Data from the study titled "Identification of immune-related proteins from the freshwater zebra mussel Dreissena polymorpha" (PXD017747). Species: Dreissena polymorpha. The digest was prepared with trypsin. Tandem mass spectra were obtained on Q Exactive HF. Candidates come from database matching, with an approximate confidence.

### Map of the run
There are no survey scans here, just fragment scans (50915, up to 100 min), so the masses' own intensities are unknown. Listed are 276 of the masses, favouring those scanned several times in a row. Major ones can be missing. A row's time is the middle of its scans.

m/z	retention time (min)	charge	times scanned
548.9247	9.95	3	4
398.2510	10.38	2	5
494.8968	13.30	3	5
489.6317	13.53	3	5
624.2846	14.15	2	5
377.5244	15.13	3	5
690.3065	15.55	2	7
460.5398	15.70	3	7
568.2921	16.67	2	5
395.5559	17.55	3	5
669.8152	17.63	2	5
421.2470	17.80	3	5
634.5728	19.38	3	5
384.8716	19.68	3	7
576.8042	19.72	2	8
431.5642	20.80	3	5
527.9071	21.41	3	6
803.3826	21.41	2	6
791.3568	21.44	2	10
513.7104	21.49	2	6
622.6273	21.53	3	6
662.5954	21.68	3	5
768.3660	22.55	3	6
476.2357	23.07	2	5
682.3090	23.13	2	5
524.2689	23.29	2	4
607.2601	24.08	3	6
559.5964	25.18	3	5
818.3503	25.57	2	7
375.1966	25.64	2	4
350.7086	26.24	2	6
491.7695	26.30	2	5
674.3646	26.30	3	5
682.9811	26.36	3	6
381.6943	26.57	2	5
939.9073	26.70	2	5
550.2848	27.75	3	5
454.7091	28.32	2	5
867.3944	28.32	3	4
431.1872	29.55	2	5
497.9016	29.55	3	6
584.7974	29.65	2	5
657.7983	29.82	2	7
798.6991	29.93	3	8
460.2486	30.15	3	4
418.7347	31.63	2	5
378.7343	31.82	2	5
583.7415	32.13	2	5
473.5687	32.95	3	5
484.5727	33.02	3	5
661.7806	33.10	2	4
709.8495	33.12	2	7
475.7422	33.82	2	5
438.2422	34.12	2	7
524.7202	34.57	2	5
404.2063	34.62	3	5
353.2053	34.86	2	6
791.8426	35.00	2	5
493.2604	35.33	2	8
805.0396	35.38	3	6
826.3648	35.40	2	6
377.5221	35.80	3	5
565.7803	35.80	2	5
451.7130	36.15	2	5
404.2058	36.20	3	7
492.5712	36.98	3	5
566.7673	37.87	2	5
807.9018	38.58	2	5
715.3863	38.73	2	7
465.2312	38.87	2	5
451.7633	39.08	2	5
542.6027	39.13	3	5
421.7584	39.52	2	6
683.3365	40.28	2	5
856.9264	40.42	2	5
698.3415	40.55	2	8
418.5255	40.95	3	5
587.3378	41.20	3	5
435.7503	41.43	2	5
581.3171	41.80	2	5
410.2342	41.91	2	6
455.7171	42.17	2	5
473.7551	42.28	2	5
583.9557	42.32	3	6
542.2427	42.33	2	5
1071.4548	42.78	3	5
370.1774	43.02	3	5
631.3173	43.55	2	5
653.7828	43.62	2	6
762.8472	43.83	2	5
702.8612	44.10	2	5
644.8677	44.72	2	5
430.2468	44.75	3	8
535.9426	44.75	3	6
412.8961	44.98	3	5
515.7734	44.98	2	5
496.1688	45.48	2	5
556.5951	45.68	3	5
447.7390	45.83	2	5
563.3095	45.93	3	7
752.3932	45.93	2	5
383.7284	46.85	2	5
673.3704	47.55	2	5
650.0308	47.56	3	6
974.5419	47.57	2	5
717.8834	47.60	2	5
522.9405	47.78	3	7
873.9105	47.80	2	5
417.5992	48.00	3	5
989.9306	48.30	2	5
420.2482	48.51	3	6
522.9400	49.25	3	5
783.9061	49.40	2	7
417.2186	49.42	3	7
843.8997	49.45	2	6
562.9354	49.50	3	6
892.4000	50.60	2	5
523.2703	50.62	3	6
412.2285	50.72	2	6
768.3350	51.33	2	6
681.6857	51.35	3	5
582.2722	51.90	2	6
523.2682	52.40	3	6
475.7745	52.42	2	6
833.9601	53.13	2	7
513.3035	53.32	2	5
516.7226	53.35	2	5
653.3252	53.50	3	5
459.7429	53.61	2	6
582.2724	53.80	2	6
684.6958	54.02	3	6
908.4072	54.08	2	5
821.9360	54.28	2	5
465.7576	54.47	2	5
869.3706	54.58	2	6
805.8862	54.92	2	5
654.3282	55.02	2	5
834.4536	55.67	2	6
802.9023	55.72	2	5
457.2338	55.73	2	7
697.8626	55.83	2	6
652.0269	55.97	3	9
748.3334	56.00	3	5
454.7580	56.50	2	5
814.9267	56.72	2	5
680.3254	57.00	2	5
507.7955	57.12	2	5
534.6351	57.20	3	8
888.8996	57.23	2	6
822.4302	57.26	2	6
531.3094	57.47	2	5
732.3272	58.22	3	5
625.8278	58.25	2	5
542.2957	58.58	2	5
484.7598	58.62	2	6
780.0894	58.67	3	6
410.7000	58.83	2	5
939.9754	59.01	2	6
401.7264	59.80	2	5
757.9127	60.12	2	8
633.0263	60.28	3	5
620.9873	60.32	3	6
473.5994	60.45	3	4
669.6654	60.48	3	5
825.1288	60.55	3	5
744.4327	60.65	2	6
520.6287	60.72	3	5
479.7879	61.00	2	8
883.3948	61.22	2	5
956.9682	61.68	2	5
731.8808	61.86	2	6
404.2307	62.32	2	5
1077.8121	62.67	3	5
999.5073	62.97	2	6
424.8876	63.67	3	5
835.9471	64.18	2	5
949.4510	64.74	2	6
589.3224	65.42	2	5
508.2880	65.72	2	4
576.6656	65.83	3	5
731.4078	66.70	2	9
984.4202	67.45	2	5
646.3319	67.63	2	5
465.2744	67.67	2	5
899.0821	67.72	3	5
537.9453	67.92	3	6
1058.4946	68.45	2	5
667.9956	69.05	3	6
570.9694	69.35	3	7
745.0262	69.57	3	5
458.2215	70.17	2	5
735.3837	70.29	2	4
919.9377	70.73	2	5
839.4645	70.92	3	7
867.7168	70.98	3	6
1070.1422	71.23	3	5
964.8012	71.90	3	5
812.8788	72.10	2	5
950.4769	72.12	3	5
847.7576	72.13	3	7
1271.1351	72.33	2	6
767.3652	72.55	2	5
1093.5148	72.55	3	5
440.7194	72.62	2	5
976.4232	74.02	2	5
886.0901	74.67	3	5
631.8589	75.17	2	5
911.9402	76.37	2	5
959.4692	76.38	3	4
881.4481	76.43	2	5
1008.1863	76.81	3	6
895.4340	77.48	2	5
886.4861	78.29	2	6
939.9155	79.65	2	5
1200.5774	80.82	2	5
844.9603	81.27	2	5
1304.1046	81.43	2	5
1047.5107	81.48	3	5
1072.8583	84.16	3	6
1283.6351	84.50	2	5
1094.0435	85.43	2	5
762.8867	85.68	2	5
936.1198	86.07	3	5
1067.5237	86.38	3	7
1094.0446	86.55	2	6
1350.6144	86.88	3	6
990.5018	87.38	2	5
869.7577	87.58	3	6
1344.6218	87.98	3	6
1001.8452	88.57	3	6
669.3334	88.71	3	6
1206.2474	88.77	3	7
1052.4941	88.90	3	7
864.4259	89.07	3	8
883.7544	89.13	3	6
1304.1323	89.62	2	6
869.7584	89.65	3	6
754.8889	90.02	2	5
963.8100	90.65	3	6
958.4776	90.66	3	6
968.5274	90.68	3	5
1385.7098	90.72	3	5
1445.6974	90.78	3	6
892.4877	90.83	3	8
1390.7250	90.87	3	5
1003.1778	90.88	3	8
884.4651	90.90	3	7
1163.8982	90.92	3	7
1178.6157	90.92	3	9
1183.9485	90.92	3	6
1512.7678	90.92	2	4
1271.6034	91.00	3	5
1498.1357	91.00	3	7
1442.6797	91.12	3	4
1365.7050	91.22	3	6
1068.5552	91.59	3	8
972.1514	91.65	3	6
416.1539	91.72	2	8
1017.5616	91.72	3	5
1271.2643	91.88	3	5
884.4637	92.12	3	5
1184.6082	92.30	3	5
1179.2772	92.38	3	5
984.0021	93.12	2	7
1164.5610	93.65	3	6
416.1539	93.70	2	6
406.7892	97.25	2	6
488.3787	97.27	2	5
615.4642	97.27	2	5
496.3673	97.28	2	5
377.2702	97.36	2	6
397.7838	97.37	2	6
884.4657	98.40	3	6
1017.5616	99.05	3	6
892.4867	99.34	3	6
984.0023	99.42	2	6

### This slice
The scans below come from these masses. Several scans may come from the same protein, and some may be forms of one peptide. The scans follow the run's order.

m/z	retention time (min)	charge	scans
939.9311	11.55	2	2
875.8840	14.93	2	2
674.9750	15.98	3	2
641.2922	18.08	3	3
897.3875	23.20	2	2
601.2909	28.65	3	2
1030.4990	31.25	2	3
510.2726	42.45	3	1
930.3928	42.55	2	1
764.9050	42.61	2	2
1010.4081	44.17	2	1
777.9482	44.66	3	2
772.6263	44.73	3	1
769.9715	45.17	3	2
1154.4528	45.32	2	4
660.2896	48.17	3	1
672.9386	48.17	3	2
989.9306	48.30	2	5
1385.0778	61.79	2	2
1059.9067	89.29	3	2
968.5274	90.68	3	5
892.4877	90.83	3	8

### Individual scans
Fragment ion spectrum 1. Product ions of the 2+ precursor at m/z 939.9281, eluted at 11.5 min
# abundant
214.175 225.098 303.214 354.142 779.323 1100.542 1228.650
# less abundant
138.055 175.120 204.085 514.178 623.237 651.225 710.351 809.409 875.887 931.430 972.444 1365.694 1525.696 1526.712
Peptide: SHEC[+57.0215]HKYQVYEDRK (prob. 99%)
Protein: Platelet-derived growth factor (PDGF) family profile domain-containing protein (DPMN_116218, A0A9D4QTC7)
Identified fragments: 303.214 [y2], 710.351 [y5], 809.409 [y6], 1100.542 [y8], 1228.650 [y9], 1365.694 [y10], 1525.696 [y11], 225.098 [b2], 354.142 [b3], 514.178 [b4], 651.225 [b5], 779.323 [b6], 623.237 [a5], 931.430 [precursor-NH3++], 1526.712 [y11 13C]

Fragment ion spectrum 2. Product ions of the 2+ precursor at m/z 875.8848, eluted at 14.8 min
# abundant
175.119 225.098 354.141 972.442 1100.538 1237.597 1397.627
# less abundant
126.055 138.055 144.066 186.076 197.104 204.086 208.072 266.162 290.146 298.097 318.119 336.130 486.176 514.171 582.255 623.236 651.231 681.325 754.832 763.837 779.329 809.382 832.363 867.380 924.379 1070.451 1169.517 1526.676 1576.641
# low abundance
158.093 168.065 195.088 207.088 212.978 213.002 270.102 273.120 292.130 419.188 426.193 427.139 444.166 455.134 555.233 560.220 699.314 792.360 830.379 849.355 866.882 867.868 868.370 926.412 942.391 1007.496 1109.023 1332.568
Relative to scan 1, this peptide measures about 128.09 Da lighter. Shared peaks include that scan's b2, b3, b4, b5 and b6. Shifted by that mass: scan 1's y5 to 582.255 (y4 here), y6 to 681.325 (y5 here), y8 to 972.442 (y7 here), y10 to 1237.597 (y9 here), y11 to 1397.627 (y10 here).
Peptide: SHEC[+57.0215]HKYQVYEDR (prob. 99%)
Protein: Platelet-derived growth factor (PDGF) family profile domain-containing protein (DPMN_116218, A0A9D4QTC7)
Identified fragments: 175.119 [y1], 290.146 [y2], 419.188 [y3], 582.255 [y4], 681.325 [y5], 809.382 [y6], 972.442 [y7], 1100.538 [y8], 1237.597 [y9], 1397.627 [y10], 699.314 [y10++], 1526.676 [y11], 763.837 [y11++], 832.363 [y12++], 225.098 [b2], 354.141 [b3], 514.171 [b4], 651.231 [b5], 779.329 [b6], 942.391 [b7], 1070.451 [b8], 1169.517 [b9], 1332.568 [b10], 1576.641 [b12], 158.093 [y1-NH3], 273.120 [y2-NH3], 792.360 [y6-NH3], 754.832 [y11-H2O++], 207.088 [b2-H2O], 336.130 [b3-H2O], 924.379 [b7-H2O], 197.104 [a2], 486.176 [a4], 623.236 [a5], 866.882 [precursor-H2O++], 867.380 [precursor-NH3++], 266.162 [int(HK)], 270.102 [int(C[+57.0215]H-CO)], 292.130 [int(YQ)], 298.097 [int(C[+57.0215]H)], 426.193 [int(C[+57.0215]HK)], 427.139 [int(HEC[+57.0215])], 555.233 [int(EC[+57.0215]HK)]

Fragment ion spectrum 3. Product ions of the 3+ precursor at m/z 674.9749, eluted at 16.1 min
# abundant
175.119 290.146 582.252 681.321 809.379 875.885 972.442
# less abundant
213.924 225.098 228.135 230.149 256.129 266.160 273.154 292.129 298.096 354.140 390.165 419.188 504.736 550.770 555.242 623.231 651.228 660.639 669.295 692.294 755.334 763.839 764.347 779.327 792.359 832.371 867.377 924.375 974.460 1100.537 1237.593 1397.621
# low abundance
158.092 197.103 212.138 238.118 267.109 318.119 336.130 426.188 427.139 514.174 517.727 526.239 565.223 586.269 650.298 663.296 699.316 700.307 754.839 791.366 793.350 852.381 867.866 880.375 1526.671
Against scan 2, the neutral mass is about 272.15 Da heavier. Shared peaks include scan 2's y7, y8, y9, y10, y10++, y11, y11++ and y12++.
Peptide: TK[+43.0058]SHEC[+57.0215]HKYQVYEDR (prob. 85%); or something else (prob. 15%)
Protein: Platelet-derived growth factor (PDGF) family profile domain-containing protein (DPMN_116218, A0A9D4QTC7)
Identified fragments: 175.119 [y1], 290.146 [y2], 419.188 [y3], 582.252 [y4], 681.321 [y5], 809.379 [y6], 972.442 [y7], 1100.537 [y8], 550.770 [y8++], 1237.593 [y9], 1397.621 [y10], 699.316 [y10++], 1526.671 [y11], 763.839 [y11++], 832.371 [y12++], 875.885 [y13++], 273.154 [b2], 526.239 [b8++], 158.092 [y1-NH3], 565.223 [y4-NH3], 791.366 [y6-H2O], 792.359 [y6-NH3], 754.839 [y11-H2O++], 256.129 [b2-NH3], 517.727 [b8-NH3++], 669.295 [precursor-NH3+++], 197.103 [int(SH-CO)], 225.098 [int(SH)], 228.135 [int(QV)], 266.160 [int(HK)], 267.109 [int(HE)], 292.129 [int(YQ)], 298.096 [int(C[+57.0215]H)], 336.130 [int(SHE-H2O)], 354.140 [int(SHE)], 426.188 [int(C[+57.0215]HK)], 427.139 [int(HEC[+57.0215])], 514.174 [int(SHEC[+57.0215])], 755.334 [y11-H2O++ 13C], 764.347 [y11++ 13C]

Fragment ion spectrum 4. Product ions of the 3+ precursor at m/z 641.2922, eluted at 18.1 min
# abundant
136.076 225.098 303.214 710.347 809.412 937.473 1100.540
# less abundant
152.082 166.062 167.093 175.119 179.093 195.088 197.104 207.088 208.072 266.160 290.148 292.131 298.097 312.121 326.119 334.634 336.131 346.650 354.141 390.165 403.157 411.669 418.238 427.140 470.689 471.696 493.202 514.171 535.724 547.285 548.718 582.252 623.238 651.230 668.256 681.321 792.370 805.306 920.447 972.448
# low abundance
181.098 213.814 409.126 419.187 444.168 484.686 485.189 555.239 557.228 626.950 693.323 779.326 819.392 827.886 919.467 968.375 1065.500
Peptide: none found

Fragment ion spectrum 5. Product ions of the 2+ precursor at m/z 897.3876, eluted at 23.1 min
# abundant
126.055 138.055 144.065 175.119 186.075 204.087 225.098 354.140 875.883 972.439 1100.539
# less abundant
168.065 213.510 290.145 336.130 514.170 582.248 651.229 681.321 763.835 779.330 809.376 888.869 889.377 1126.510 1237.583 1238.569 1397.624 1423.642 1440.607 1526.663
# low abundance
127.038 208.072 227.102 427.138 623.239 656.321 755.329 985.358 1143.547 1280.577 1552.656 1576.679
Compared with scan 2, this peptide measures about 43.01 Da heavier. Recurring here: that scan's b4, b5, y1, y2, y4, y5, y6 and y7. Shifted by that mass: scan 2's y8 to 1143.547.
Peptide: SHEC[+57.0215]HK[+43.0058]YQVYEDR (prob. 90%)
Protein: Platelet-derived growth factor (PDGF) family profile domain-containing protein (DPMN_116218, A0A9D4QTC7)
Identified fragments: 175.119 [y1], 290.145 [y2], 582.248 [y4], 681.321 [y5], 809.376 [y6], 972.439 [y7], 1143.547 [y8], 225.098 [b2], 354.140 [b3], 514.170 [b4], 651.229 [b5], 1126.510 [y8-NH3], 1552.656 [y11-NH3], 336.130 [b3-H2O], 888.869 [precursor-NH3++], 427.138 [int(HEC[+57.0215])], 889.377 [precursor-NH3++ 13C]

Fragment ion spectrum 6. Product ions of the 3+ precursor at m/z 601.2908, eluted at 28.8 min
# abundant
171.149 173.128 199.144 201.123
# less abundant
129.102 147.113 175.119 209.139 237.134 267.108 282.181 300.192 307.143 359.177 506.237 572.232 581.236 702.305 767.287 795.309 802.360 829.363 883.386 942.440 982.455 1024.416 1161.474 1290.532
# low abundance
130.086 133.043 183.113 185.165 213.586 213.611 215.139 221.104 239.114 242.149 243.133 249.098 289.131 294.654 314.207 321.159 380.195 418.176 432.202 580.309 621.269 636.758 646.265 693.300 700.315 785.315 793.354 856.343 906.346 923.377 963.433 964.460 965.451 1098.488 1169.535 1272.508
Peptide: VVTVIEHTQC[+71.0371]DAQC[+57.0215]K (prob. 90%)
Protein: Platelet-derived growth factor (PDGF) family profile domain-containing protein (DPMN_116218, A0A9D4QTC7)
Identified fragments: 147.113 [y1], 307.143 [y2], 506.237 [y4], 621.269 [y5], 795.309 [y6], 923.377 [y7], 1024.416 [y8], 1161.474 [y9], 581.236 [y9++], 1290.532 [y10], 702.305 [y11++], 802.360 [y13++], 199.144 [b2], 300.192 [b3], 129.102 [y1-H2O], 130.086 [y1-NH3], 289.131 [y2-H2O], 418.176 [y3-NH3], 906.346 [y7-NH3], 572.232 [y9-H2O++], 1272.508 [y10-H2O], 636.758 [y10-H2O++], 693.300 [y11-H2O++], 793.354 [y13-H2O++], 282.181 [b3-H2O], 171.149 [a2], 173.128 [int(VT-CO)], 183.113 [int(VT-H2O)], 201.123 [int(VT)], 215.139 [int(IE-CO)], 221.104 [int(HT-H2O)], 239.114 [int(HT)], 243.133 [int(IE)], 249.098 [int(EH-H2O)], 267.108 [int(EH)], 314.207 [int(TVI)], 380.195 [int(IEH)], 133.043 [imm(C(cam))]

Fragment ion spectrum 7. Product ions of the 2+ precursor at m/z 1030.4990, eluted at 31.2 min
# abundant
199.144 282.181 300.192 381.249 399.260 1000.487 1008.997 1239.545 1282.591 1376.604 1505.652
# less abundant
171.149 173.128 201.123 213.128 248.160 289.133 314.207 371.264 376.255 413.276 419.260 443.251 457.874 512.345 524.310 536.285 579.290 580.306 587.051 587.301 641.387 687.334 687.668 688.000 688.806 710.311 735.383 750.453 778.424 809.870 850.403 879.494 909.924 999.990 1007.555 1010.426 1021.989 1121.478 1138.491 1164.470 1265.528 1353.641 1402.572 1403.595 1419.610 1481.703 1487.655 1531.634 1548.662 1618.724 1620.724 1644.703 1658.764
Peptide: unidentified

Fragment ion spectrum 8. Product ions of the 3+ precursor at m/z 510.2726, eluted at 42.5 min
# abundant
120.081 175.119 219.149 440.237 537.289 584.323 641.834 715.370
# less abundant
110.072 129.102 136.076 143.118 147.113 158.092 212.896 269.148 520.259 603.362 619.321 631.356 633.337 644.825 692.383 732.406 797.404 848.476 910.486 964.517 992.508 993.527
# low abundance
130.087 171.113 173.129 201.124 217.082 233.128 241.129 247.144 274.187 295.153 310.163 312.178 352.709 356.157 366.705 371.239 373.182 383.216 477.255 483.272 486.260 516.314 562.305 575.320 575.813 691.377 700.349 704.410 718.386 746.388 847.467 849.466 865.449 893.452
Peptide: VFDTRLPYPGAHR (prob. 99%)
Protein: Platelet-derived growth factor (PDGF) family profile domain-containing protein (DPMN_116218, A0A9D4QTC7)
Identified fragments: 175.119 [y1], 312.178 [y2], 383.216 [y3], 440.237 [y4], 537.289 [y5], 269.148 [y5++], 700.349 [y6], 797.404 [y7], 910.486 [y8], 584.323 [y10++], 641.834 [y11++], 715.370 [y12++], 247.144 [b2], 619.321 [b5], 310.163 [b5++], 732.406 [b6], 366.705 [b6++], 158.092 [y1-NH3], 295.153 [y2-NH3], 520.259 [y5-NH3], 575.320 [y10-H2O++], 575.813 [y10-NH3++], 219.149 [a2], 704.410 [a6], 217.082 [int(DT)], 371.239 [int(TRL)], 373.182 [int(DTR)], 110.072 [imm(H)], 120.081 [imm(F)], 136.076 [imm(Y)]

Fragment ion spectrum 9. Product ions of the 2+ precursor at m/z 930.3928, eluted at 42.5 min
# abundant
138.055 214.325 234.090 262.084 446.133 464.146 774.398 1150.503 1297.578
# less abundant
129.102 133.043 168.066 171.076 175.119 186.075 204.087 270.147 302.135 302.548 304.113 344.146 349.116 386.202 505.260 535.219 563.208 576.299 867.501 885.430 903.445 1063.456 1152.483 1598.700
Peptide: C[+57.0215]TSDVFSC[+57.0215]EPTATQEK (prob. 99%)
Protein: Platelet-derived growth factor (PDGF) family profile domain-containing protein (DPMN_116218, A0A9D4QTC7)
Identified fragments: 505.260 [y4], 576.299 [y5], 774.398 [y7], 903.445 [y8], 1063.456 [y9], 1150.503 [y10], 1297.578 [y11], 1598.700 [y14], 262.084 [b2], 349.116 [b3], 464.146 [b4], 563.208 [b5], 129.102 [y1-H2O], 386.202 [y3-H2O], 885.430 [y8-H2O], 446.133 [b4-H2O], 133.043 [a1], 234.090 [a2], 535.219 [a5], 302.135 [int(SDV)], 304.113 [int(TSD)]

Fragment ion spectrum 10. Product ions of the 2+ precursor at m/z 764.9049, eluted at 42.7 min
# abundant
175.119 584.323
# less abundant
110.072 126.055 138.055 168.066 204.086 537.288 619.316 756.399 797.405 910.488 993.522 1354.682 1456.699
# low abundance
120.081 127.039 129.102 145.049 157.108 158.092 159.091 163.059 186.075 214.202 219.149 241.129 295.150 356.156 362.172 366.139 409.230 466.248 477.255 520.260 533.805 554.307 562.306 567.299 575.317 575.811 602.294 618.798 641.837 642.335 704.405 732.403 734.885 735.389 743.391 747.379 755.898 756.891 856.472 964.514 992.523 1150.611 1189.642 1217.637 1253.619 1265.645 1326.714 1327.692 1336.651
Same neutral mass as scan 8, at another charge and at about the same time. The peaks in common include that scan's b5, b6, y1, y5, y7, y8, y10++ and y11++.
Peptide: VFDTRLPYPGAHR (prob. 99%)
Protein: Platelet-derived growth factor (PDGF) family profile domain-containing protein (DPMN_116218, A0A9D4QTC7)
Identified fragments: 175.119 [y1], 537.288 [y5], 797.405 [y7], 910.488 [y8], 533.805 [y9++], 584.323 [y10++], 641.837 [y11++], 362.172 [b3], 619.316 [b5], 732.403 [b6], 992.523 [b8], 1217.637 [b11], 1354.682 [b12], 157.108 [y1-H2O], 158.092 [y1-NH3], 295.150 [y2-NH3], 520.260 [y5-NH3], 1150.611 [y10-NH3], 575.317 [y10-H2O++], 575.811 [y10-NH3++], 1265.645 [y11-NH3], 602.294 [b5-NH3], 219.149 [a2], 704.405 [a6], 1189.642 [a11], 755.898 [precursor-H2O++], 756.399 [precursor-NH3++], 110.072 [imm(H)], 120.081 [imm(F)], 642.335 [y11++ 13C]

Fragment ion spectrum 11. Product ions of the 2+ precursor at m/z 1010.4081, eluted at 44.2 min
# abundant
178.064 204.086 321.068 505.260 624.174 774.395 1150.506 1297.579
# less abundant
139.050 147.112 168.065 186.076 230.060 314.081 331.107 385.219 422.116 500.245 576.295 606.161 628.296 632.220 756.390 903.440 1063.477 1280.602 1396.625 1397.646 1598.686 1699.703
Relative to scan 9, the neutral mass is about 160.03 Da heavier. Recurring here: scan 9's y4, y5, y7, y8, y9, y10, y11 and y14. Moved by the same mass: that scan's b2 to 422.116 (b3 here), b4 to 624.174 (b5 here).
Peptide: C[+57.0215]C[+57.0215]TSDVFSC[+57.0215]EPTATQEK (prob. 99%)
Protein: Platelet-derived growth factor (PDGF) family profile domain-containing protein (DPMN_116218, A0A9D4QTC7)
Identified fragments: 147.112 [y1], 505.260 [y4], 576.295 [y5], 774.395 [y7], 903.440 [y8], 1063.477 [y9], 1150.506 [y10], 1297.579 [y11], 1396.625 [y12], 1598.686 [y14], 321.068 [b2], 422.116 [b3], 624.174 [b5], 756.390 [y7-H2O], 606.161 [b5-H2O], 628.296 [int(PTATQE)]

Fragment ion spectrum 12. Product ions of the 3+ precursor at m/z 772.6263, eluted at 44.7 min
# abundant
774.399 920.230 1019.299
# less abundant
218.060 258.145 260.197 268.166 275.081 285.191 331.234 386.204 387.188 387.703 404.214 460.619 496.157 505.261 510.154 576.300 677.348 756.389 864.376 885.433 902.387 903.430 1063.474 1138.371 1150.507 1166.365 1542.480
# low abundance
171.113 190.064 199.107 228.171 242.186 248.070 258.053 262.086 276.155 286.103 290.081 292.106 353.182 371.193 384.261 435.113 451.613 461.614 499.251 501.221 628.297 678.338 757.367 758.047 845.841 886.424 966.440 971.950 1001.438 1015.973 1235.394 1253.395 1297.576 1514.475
Against scan 11, the neutral mass is about 296.06 Da heavier. Shared peaks include that scan's y4, y5, y7, y9, y10 and y11. Moved by the same mass: scan 11's b5 to 920.230 (b8 here).
Peptide: C[+57.0215]GGC[+57.0215]C[+57.0215]TSDVFSC[+57.0215]EPTATQEK with a sodium ion in place of a proton (+21.982 Da) (unlocalised) (prob. 90%)
Protein: Platelet-derived growth factor (PDGF) family profile domain-containing protein (DPMN_116218, A0A9D4QTC7)
Identified fragments: 276.155 [y2], 404.214 [y3], 505.261 [y4], 576.300 [y5], 677.348 [y6], 774.399 [y7], 387.703 [y7++], 1063.474 [y9], 1150.507 [y10], 1297.576 [y11], 218.060 [b2], 275.081 [b3], 435.113 [b4], 920.230 [b8], 1019.299 [b9], 1166.365 [b10], 1253.395 [b11], 1542.480 [b13], 258.145 [y2-H2O], 386.204 [y3-H2O], 387.188 [y3-NH3], 756.389 [y7-H2O], 757.367 [y7-NH3], 885.433 [y8-H2O], 886.424 [y8-NH3], 1235.394 [b11-H2O], 190.064 [a2], 1138.371 [a10], 1514.475 [a13], 171.113 [int(PT-CO)], 199.107 [int(PT)], 248.070 [int(SC[+57.0215])], 262.086 [int(C[+57.0215]T)], 290.081 [int(C[+57.0215]E)], 371.193 [int(PTAT)], 499.251 [int(PTATQ)], 628.297 [int(PTATQE)]

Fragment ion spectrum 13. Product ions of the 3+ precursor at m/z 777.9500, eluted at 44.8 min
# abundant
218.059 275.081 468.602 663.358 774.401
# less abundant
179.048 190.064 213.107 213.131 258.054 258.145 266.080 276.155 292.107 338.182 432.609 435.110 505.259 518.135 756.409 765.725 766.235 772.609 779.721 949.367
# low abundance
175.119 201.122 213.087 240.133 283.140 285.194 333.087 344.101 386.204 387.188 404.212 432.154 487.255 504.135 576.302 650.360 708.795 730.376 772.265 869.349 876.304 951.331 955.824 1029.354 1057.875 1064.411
Peptide: C[+57.0215]GGC[+57.0215]C[+57.0215]TSDVFSC[+57.0215]EPTATQEK with a calcium ion in place of two protons (+37.947 Da) (unlocalised) (prob. 40%); or something else (prob. 60%)
Protein: Platelet-derived growth factor (PDGF) family profile domain-containing protein (DPMN_116218, A0A9D4QTC7), if the peptide is right
Identified fragments: 276.155 [y2], 404.212 [y3], 505.259 [y4], 576.302 [y5], 774.401 [y7], 869.349 [y15++], 949.367 [y16++], 1057.875 [y18++], 218.059 [b2], 275.081 [b3], 435.110 [b4], 258.145 [y2-H2O], 386.204 [y3-H2O], 387.188 [y3-NH3], 487.255 [y4-H2O], 190.064 [a2], 772.265 [precursor-NH3+++]

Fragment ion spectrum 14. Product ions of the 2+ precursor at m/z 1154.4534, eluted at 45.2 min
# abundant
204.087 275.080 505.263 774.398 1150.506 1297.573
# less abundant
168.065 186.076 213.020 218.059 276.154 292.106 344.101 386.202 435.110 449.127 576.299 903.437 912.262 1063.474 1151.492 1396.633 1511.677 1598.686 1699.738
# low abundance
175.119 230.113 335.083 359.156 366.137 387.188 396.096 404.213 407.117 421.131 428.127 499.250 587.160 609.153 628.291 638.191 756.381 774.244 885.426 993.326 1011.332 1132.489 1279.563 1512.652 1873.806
Compared with scan 12, the neutral mass is about 7.96 Da lighter. The peaks in common include that scan's y2, y3, y4, y5, y7, y9, y10 and y11. Moved by the same mass: scan 12's b8 to 912.262, b9 to 1011.332.
Peptide: C[+57.0215]GGC[+57.0215]C[+71.0371]TSDVFSC[+57.0215]EPTATQEK (prob. 90%)
Protein: Platelet-derived growth factor (PDGF) family profile domain-containing protein (DPMN_116218, A0A9D4QTC7)
Identified fragments: 276.154 [y2], 404.213 [y3], 505.263 [y4], 576.299 [y5], 774.398 [y7], 903.437 [y8], 1063.474 [y9], 1150.506 [y10], 1297.573 [y11], 1396.633 [y12], 1511.677 [y13], 1598.686 [y14], 1699.738 [y15], 1873.806 [y16], 218.059 [b2], 275.080 [b3], 435.110 [b4], 609.153 [b5], 912.262 [b8], 1011.332 [b9], 386.202 [y3-H2O], 387.188 [y3-NH3], 756.381 [y7-H2O], 885.426 [y8-H2O], 1132.489 [y10-H2O], 1279.563 [y11-H2O], 993.326 [b9-H2O], 407.117 [a4], 230.113 [int(TQ)], 335.083 [int(C[+57.0215]C[+71.0371])], 359.156 [int(TQE)], 449.127 [int(GGC[+57.0215]C[+71.0371])], 499.250 [int(PTATQ)], 628.291 [int(PTATQE)]

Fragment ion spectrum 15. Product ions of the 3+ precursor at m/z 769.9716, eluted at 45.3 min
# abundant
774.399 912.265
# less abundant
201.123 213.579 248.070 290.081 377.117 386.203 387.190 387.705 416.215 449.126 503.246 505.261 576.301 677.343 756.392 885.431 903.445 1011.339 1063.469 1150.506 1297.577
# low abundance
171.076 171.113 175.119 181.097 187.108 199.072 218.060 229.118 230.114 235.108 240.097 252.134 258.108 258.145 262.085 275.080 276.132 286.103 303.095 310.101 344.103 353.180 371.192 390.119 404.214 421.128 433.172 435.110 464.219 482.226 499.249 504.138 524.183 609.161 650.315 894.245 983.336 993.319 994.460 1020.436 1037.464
The same neutral mass as scan 14, at another charge and at about the same time. Recurring here: that scan's y3, y4, y5, y7, y8, y9, y10 and y11.
Peptide: C[+57.0215]GGC[+57.0215]C[+71.0371]TSDVFSC[+57.0215]EPTATQEK (prob. 90%)
Protein: Platelet-derived growth factor (PDGF) family profile domain-containing protein (DPMN_116218, A0A9D4QTC7)
Identified fragments: 404.214 [y3], 505.261 [y4], 576.301 [y5], 677.343 [y6], 774.399 [y7], 387.705 [y7++], 903.445 [y8], 1063.469 [y9], 1150.506 [y10], 1297.577 [y11], 218.060 [b2], 275.080 [b3], 435.110 [b4], 609.161 [b5], 912.265 [b8], 1011.339 [b9], 258.145 [y2-H2O], 386.203 [y3-H2O], 387.190 [y3-NH3], 756.392 [y7-H2O], 885.431 [y8-H2O], 894.245 [b8-H2O], 993.319 [b9-H2O], 983.336 [a9], 230.114 [int(TQ)], 235.108 [int(FS)], 240.097 [int(QE-H2O)], 248.070 [int(SC[+57.0215])], 258.108 [int(QE)], 262.085 [int(C[+57.0215]E-CO)], 290.081 [int(C[+57.0215]E)], 371.192 [int(PTAT)], 449.126 [int(GGC[+57.0215]C[+71.0371])], 499.249 [int(PTATQ)], 524.183 [int(FSC[+57.0215]E)]

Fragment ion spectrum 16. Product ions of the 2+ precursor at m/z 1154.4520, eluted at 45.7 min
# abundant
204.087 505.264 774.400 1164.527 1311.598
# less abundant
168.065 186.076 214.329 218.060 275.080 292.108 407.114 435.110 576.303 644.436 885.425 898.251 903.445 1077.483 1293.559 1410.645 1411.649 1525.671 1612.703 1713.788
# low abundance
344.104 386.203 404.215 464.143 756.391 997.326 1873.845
Same precursor as scan 14 and at about the same time. A modification may sit on another residue here, which would move the fragments between the two sites. Shared peaks include that scan's b2, b3, b4, y3, y4, y5, y7 and y8.
Peptide: C[+57.0215]GGC[+57.0215]C[+57.0215]TSDVFSC[+71.0371]EPTATQEK (prob. 90%)
Protein: Platelet-derived growth factor (PDGF) family profile domain-containing protein (DPMN_116218, A0A9D4QTC7)
Identified fragments: 404.215 [y3], 505.264 [y4], 576.303 [y5], 774.400 [y7], 903.445 [y8], 1077.483 [y9], 1164.527 [y10], 1311.598 [y11], 1410.645 [y12], 1525.671 [y13], 1612.703 [y14], 1713.788 [y15], 218.060 [b2], 275.080 [b3], 435.110 [b4], 898.251 [b8], 997.326 [b9], 386.203 [y3-H2O], 756.391 [y7-H2O], 885.425 [y8-H2O], 1293.559 [y11-H2O], 407.114 [a4], 464.143 [int(C[+57.0215]TSD)], 1411.649 [y12 13C]

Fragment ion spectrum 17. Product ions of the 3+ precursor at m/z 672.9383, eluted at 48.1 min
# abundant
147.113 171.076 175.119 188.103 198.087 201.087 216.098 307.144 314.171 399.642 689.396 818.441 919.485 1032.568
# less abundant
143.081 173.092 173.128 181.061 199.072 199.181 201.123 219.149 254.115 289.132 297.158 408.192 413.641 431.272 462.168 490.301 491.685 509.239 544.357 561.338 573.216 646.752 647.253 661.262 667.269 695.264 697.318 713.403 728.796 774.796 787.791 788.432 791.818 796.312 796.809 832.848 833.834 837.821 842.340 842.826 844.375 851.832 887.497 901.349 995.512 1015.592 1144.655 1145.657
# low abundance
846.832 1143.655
Peptide: NTVSC[+57.0215]PEPSYFSTTTC[+57.0215]K with a calcium ion in place of two protons (+37.947 Da) (unlocalised) (prob. 90%)
Protein: Platelet-derived growth factor (PDGF) family profile domain-containing protein (DPMN_116218, A0A9D4QTC7)
Identified fragments: 147.113 [y1], 307.144 [y2], 408.192 [y3], 509.239 [y4], 697.318 [y6], 844.375 [y7], 851.832 [y14++], 901.349 [y15++], 216.098 [b2], 289.132 [y2-H2O], 842.826 [y14-H2O++], 198.087 [b2-H2O], 199.072 [b2-NH3], 297.158 [b3-H2O], 188.103 [a2], 667.269 [precursor-NH3+++]

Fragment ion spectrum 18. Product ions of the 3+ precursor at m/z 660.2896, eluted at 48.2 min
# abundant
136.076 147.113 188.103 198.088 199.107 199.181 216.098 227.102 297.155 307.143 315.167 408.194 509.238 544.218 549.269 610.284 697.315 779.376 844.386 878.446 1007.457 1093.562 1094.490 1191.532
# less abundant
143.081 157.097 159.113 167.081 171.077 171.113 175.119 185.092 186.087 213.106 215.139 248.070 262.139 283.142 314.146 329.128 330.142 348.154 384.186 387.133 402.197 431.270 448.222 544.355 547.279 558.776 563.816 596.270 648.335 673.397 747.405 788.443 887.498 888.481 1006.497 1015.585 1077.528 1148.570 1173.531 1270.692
Against scan 17, the neutral mass is about 37.95 Da lighter. Shared peaks include scan 17's b2, y1, y2, y3, y4, y6 and y7.
Peptide: NTVSC[+57.0215]PEPSYFSTTTC[+57.0215]K (prob. 99%)
Protein: Platelet-derived growth factor (PDGF) family profile domain-containing protein (DPMN_116218, A0A9D4QTC7)
Identified fragments: 147.113 [y1], 307.143 [y2], 408.194 [y3], 509.238 [y4], 610.284 [y5], 697.315 [y6], 844.386 [y7], 1007.457 [y8], 1094.490 [y9], 1191.532 [y10], 596.270 [y10++], 216.098 [b2], 315.167 [b3], 402.197 [b4], 1173.531 [y10-H2O], 198.088 [b2-H2O], 297.155 [b3-H2O], 384.186 [b4-H2O], 544.218 [b5-H2O], 188.103 [a2], 157.097 [int(PS-CO)], 167.081 [int(PS-H2O)], 185.092 [int(PS)], 199.107 [int(PE-CO)], 227.102 [int(PE)], 248.070 [int(SC[+57.0215])], 330.142 [int(PSY-H2O)], 348.154 [int(PSY)], 387.133 [int(C[+57.0215]PE)], 136.076 [imm(Y)]
Probable co-eluting peptide: ANQQVMVTWDK/2 at m/z 660.32, with 186.087 [b2], 262.139 [y2], 314.146 [b3], 448.222 [y3], 549.269 [y4], 648.335 [y5], 779.376 [y6], 878.446 [y7], 1006.497 [y8]

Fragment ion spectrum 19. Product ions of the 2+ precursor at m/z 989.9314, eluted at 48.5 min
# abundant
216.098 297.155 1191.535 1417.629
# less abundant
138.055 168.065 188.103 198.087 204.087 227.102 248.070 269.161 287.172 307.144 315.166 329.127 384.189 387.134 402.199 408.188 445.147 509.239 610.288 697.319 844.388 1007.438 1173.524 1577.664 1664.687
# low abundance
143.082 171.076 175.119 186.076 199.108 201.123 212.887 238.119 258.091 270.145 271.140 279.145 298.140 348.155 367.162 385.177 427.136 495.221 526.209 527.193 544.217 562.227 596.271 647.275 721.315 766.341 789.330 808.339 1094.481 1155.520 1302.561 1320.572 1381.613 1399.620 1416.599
Same neutral mass as scan 18, at another charge and at about the same time. Recurring here: that scan's y4, y5, y6, y7, y8, y9, y10 and y10++.
Peptide: NTVSC[+57.0215]PEPSYFSTTTC[+57.0215]K (prob. 99%)
Protein: Platelet-derived growth factor (PDGF) family profile domain-containing protein (DPMN_116218, A0A9D4QTC7)
Identified fragments: 307.144 [y2], 408.188 [y3], 509.239 [y4], 610.288 [y5], 697.319 [y6], 844.388 [y7], 1007.438 [y8], 1094.481 [y9], 1191.535 [y10], 596.271 [y10++], 1320.572 [y11], 1417.629 [y12], 1577.664 [y13], 789.330 [y13++], 1664.687 [y14], 216.098 [b2], 315.166 [b3], 402.199 [b4], 562.227 [b5], 495.221 [y8-H2O++], 1173.524 [y10-H2O], 1302.561 [y11-H2O], 1399.620 [y12-H2O], 198.087 [b2-H2O], 297.155 [b3-H2O], 298.140 [b3-NH3], 384.189 [b4-H2O], 385.177 [b4-NH3], 544.217 [b5-H2O], 188.103 [a2], 287.172 [a3], 199.108 [int(PE-CO)], 201.123 [int(TV)], 227.102 [int(PE)], 248.070 [int(SC[+57.0215])], 258.091 [int(C[+57.0215]P)], 348.155 [int(PSY)], 387.134 [int(C[+57.0215]PE)], 721.315 [int(PEPSYF)]

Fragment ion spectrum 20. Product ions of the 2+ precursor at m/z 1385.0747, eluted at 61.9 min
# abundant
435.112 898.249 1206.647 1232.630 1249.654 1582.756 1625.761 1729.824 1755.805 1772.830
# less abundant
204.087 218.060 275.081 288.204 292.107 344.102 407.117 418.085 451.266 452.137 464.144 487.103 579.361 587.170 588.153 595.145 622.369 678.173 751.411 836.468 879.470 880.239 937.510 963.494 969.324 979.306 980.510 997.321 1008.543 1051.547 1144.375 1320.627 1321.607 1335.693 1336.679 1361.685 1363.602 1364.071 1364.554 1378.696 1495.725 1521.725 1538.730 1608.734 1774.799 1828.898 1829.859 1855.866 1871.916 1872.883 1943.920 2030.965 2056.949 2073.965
Compared with scan 12, the neutral mass is about 453.28 Da heavier. Shared peaks include scan 12's b2, b3 and b4.
Peptide: C[+57.0215]GGC[+57.0215]C[+57.0215]TSDVFSC[+57.0215]EPTATQEK[+43.0058]YLR (prob. 90%)
Protein: Platelet-derived growth factor (PDGF) family profile domain-containing protein (DPMN_116218, A0A9D4QTC7)
Identified fragments: 288.204 [y2], 451.266 [y3], 622.369 [y4], 751.411 [y5], 879.470 [y6], 980.510 [y7], 1051.547 [y8], 1249.654 [y10], 1378.696 [y11], 1538.730 [y12], 1625.761 [y13], 1772.830 [y14], 1871.916 [y15], 2073.965 [y17], 218.060 [b2], 275.081 [b3], 435.112 [b4], 595.145 [b5], 898.249 [b8], 997.321 [b9], 1144.375 [b10], 963.494 [y7-NH3], 1232.630 [y10-NH3], 1361.685 [y11-NH3], 1608.734 [y13-NH3], 1755.805 [y14-NH3], 2056.949 [y17-NH3], 678.173 [b6-H2O], 880.239 [b8-H2O], 979.306 [b9-H2O], 407.117 [a4], 969.324 [a9], 464.144 [int(C[+57.0215]TSD)]

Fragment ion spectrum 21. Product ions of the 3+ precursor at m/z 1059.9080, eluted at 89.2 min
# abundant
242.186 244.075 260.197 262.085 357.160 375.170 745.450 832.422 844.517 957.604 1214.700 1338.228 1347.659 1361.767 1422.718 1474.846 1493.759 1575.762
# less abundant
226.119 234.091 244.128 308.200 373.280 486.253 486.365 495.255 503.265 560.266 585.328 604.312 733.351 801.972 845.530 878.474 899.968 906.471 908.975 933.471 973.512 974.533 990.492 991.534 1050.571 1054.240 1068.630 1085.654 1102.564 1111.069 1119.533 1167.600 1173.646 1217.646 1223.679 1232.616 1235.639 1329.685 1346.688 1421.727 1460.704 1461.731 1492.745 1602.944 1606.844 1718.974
Peptide: C[+57.0215]TLKTEVTGEIDLDKLFEQLVGSDLILK (prob. 99%)
Protein: Platelet-derived growth factor (PDGF) family profile domain-containing protein (DPMN_116218, A0A9D4QTC7)
Identified fragments: 260.197 [y2], 373.280 [y3], 486.365 [y4], 745.450 [y7], 844.517 [y8], 957.604 [y9], 1085.654 [y10], 1214.700 [y11], 1361.767 [y12], 1474.846 [y13], 1602.944 [y14], 801.972 [y14++], 1173.646 [y21++], 1338.228 [y24++], 262.085 [b2], 375.170 [b3], 503.265 [b4], 604.312 [b5], 733.351 [b6], 832.422 [b7], 933.471 [b8], 990.492 [b9], 1119.533 [b10], 560.266 [b10++], 1232.616 [b11], 1347.659 [b12], 1575.762 [b14], 908.975 [b16++], 1111.069 [b19++], 1167.600 [b20++], 1346.688 [b24++], 242.186 [y2-H2O], 1068.630 [y10-NH3], 244.075 [b2-H2O], 357.160 [b3-H2O], 899.968 [b16-H2O++], 973.512 [b17-H2O++], 234.091 [a2], 1054.240 [precursor-NH3+++], 244.128 [int(DK)]

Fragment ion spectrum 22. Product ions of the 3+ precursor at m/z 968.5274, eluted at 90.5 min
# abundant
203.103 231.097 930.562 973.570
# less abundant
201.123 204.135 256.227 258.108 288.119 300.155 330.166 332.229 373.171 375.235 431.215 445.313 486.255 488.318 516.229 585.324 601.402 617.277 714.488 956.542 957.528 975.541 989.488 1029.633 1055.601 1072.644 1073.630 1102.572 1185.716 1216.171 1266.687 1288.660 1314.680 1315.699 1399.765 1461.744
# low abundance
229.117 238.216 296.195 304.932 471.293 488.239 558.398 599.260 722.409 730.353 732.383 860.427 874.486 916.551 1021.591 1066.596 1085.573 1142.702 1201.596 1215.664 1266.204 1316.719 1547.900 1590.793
Peptide: TEVTGEIDLDKLFEQLVGSDLILK[+43.0058]GK (prob. 90%)
Protein: Platelet-derived growth factor (PDGF) family profile domain-containing protein (DPMN_116218, A0A9D4QTC7)
Identified fragments: 204.135 [y2], 375.235 [y3], 488.318 [y4], 601.402 [y5], 714.488 [y6], 916.551 [y8], 973.570 [y9], 1072.644 [y10], 1185.716 [y11], 231.097 [b2], 330.166 [b3], 431.215 [b4], 488.239 [b5], 617.277 [b6], 730.353 [b7], 1201.596 [b11], 1314.680 [b12], 1461.744 [b13], 1590.793 [b14], 471.293 [y4-NH3], 956.542 [y9-NH3], 1055.601 [y10-NH3], 1021.591 [y18-NH3++], 599.260 [b6-H2O], 203.103 [a2], 201.123 [int(VT)], 229.117 [int(EV)], 258.108 [int(EQ)], 288.119 [int(TGE)], 300.155 [int(GEI)], 373.171 [int(GSDL)]

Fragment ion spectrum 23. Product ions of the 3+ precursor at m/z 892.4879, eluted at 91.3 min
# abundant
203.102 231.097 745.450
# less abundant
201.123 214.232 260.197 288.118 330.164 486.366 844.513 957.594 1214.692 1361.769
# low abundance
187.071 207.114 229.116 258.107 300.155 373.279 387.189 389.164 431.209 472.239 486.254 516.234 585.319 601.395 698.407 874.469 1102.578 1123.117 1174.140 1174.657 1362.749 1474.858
Against scan 21, this peptide measures about 502.26 Da lighter. Shared peaks include scan 21's y3, y4, y7, y8, y9, y11, y12 and y13. Shifted by that mass: scan 21's b6 to 231.097 (b2 here), b7 to 330.164 (b3 here), b8 to 431.209 (b4 here).
Peptide: TEVTGEIDLDKLFEQLVGSDLILK (prob. 99%)
Protein: Platelet-derived growth factor (PDGF) family profile domain-containing protein (DPMN_116218, A0A9D4QTC7)
Identified fragments: 260.197 [y2], 373.279 [y3], 486.366 [y4], 601.395 [y5], 745.450 [y7], 844.513 [y8], 957.594 [y9], 1214.692 [y11], 1361.769 [y12], 1474.858 [y13], 1123.117 [y20++], 231.097 [b2], 330.164 [b3], 431.209 [b4], 203.102 [a2], 187.071 [int(GE)], 201.123 [int(VT)], 229.116 [int(EV)], 258.107 [int(EQ)], 288.118 [int(TGE)], 300.155 [int(GEI)], 387.189 [int(EVTG)], 472.239 [int(DLDK)]

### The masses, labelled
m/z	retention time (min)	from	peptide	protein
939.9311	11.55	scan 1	SHEC[+57.0215]HKYQVYEDRK	Platelet-derived growth factor (PDGF) family profile domain-containing protein (A0A9D4QTC7)
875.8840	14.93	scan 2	SHEC[+57.0215]HKYQVYEDR	Platelet-derived growth factor (PDGF) family profile domain-containing protein (A0A9D4QTC7)
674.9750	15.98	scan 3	TK[+43.0058]SHEC[+57.0215]HKYQVYEDR	Platelet-derived growth factor (PDGF) family profile domain-containing protein (A0A9D4QTC7)
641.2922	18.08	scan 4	unlabelled	-
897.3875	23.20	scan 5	SHEC[+57.0215]HK[+43.0058]YQVYEDR	Platelet-derived growth factor (PDGF) family profile domain-containing protein (A0A9D4QTC7)
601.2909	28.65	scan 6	VVTVIEHTQC[+71.0371]DAQC[+57.0215]K	Platelet-derived growth factor (PDGF) family profile domain-containing protein (A0A9D4QTC7)
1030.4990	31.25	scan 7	unlabelled	-
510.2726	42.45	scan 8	VFDTRLPYPGAHR	Platelet-derived growth factor (PDGF) family profile domain-containing protein (A0A9D4QTC7)
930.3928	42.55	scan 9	C[+57.0215]TSDVFSC[+57.0215]EPTATQEK	Platelet-derived growth factor (PDGF) family profile domain-containing protein (A0A9D4QTC7)
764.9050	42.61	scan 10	VFDTRLPYPGAHR	Platelet-derived growth factor (PDGF) family profile domain-containing protein (A0A9D4QTC7)
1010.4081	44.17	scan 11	C[+57.0215]C[+57.0215]TSDVFSC[+57.0215]EPTATQEK	Platelet-derived growth factor (PDGF) family profile domain-containing protein (A0A9D4QTC7)
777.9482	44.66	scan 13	C[+57.0215]GGC[+57.0215]C[+57.0215]TSDVFSC[+57.0215]EPTATQEK + a calcium ion in place of two protons (+37.947 Da) (site open) (only a guess)	Platelet-derived growth factor (PDGF) family profile domain-containing protein (A0A9D4QTC7), if the peptide is right
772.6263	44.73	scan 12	C[+57.0215]GGC[+57.0215]C[+57.0215]TSDVFSC[+57.0215]EPTATQEK + a sodium ion in place of a proton (+21.982 Da) (site open)	Platelet-derived growth factor (PDGF) family profile domain-containing protein (A0A9D4QTC7)
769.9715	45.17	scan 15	C[+57.0215]GGC[+57.0215]C[+71.0371]TSDVFSC[+57.0215]EPTATQEK	Platelet-derived growth factor (PDGF) family profile domain-containing protein (A0A9D4QTC7)
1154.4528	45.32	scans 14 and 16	C[+57.0215]GGC[+57.0215]C[+71.0371]TSDVFSC[+57.0215]EPTATQEK	Platelet-derived growth factor (PDGF) family profile domain-containing protein (A0A9D4QTC7)
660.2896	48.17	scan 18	NTVSC[+57.0215]PEPSYFSTTTC[+57.0215]K	Platelet-derived growth factor (PDGF) family profile domain-containing protein (A0A9D4QTC7)
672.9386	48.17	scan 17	NTVSC[+57.0215]PEPSYFSTTTC[+57.0215]K and a calcium ion in place of two protons (+37.947 Da), position not fixed by the fragments	Platelet-derived growth factor (PDGF) family profile domain-containing protein (A0A9D4QTC7)
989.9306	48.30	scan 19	NTVSC[+57.0215]PEPSYFSTTTC[+57.0215]K	Platelet-derived growth factor (PDGF) family profile domain-containing protein (A0A9D4QTC7)
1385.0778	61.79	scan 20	C[+57.0215]GGC[+57.0215]C[+57.0215]TSDVFSC[+57.0215]EPTATQEK[+43.0058]YLR	Platelet-derived growth factor (PDGF) family profile domain-containing protein (A0A9D4QTC7)
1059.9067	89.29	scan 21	C[+57.0215]TLKTEVTGEIDLDKLFEQLVGSDLILK	Platelet-derived growth factor (PDGF) family profile domain-containing protein (A0A9D4QTC7)
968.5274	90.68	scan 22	TEVTGEIDLDKLFEQLVGSDLILK[+43.0058]GK	Platelet-derived growth factor (PDGF) family profile domain-containing protein (A0A9D4QTC7)
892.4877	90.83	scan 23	TEVTGEIDLDKLFEQLVGSDLILK	Platelet-derived growth factor (PDGF) family profile domain-containing protein (A0A9D4QTC7)

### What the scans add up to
- Scans 1, 2, 3, 5, 6, 8, 9, 10, 11, 12, 14, 15, 16, 17, 18, 19, 20, 21, 22 and 23: 13 peptides of Platelet-derived growth factor (PDGF) family profile domain-containing protein (DPMN_116218, A0A9D4QTC7). These scans cover residues 110-145, 153-183 and 218-264 of its 363 residues. Scan 13 may belong here too.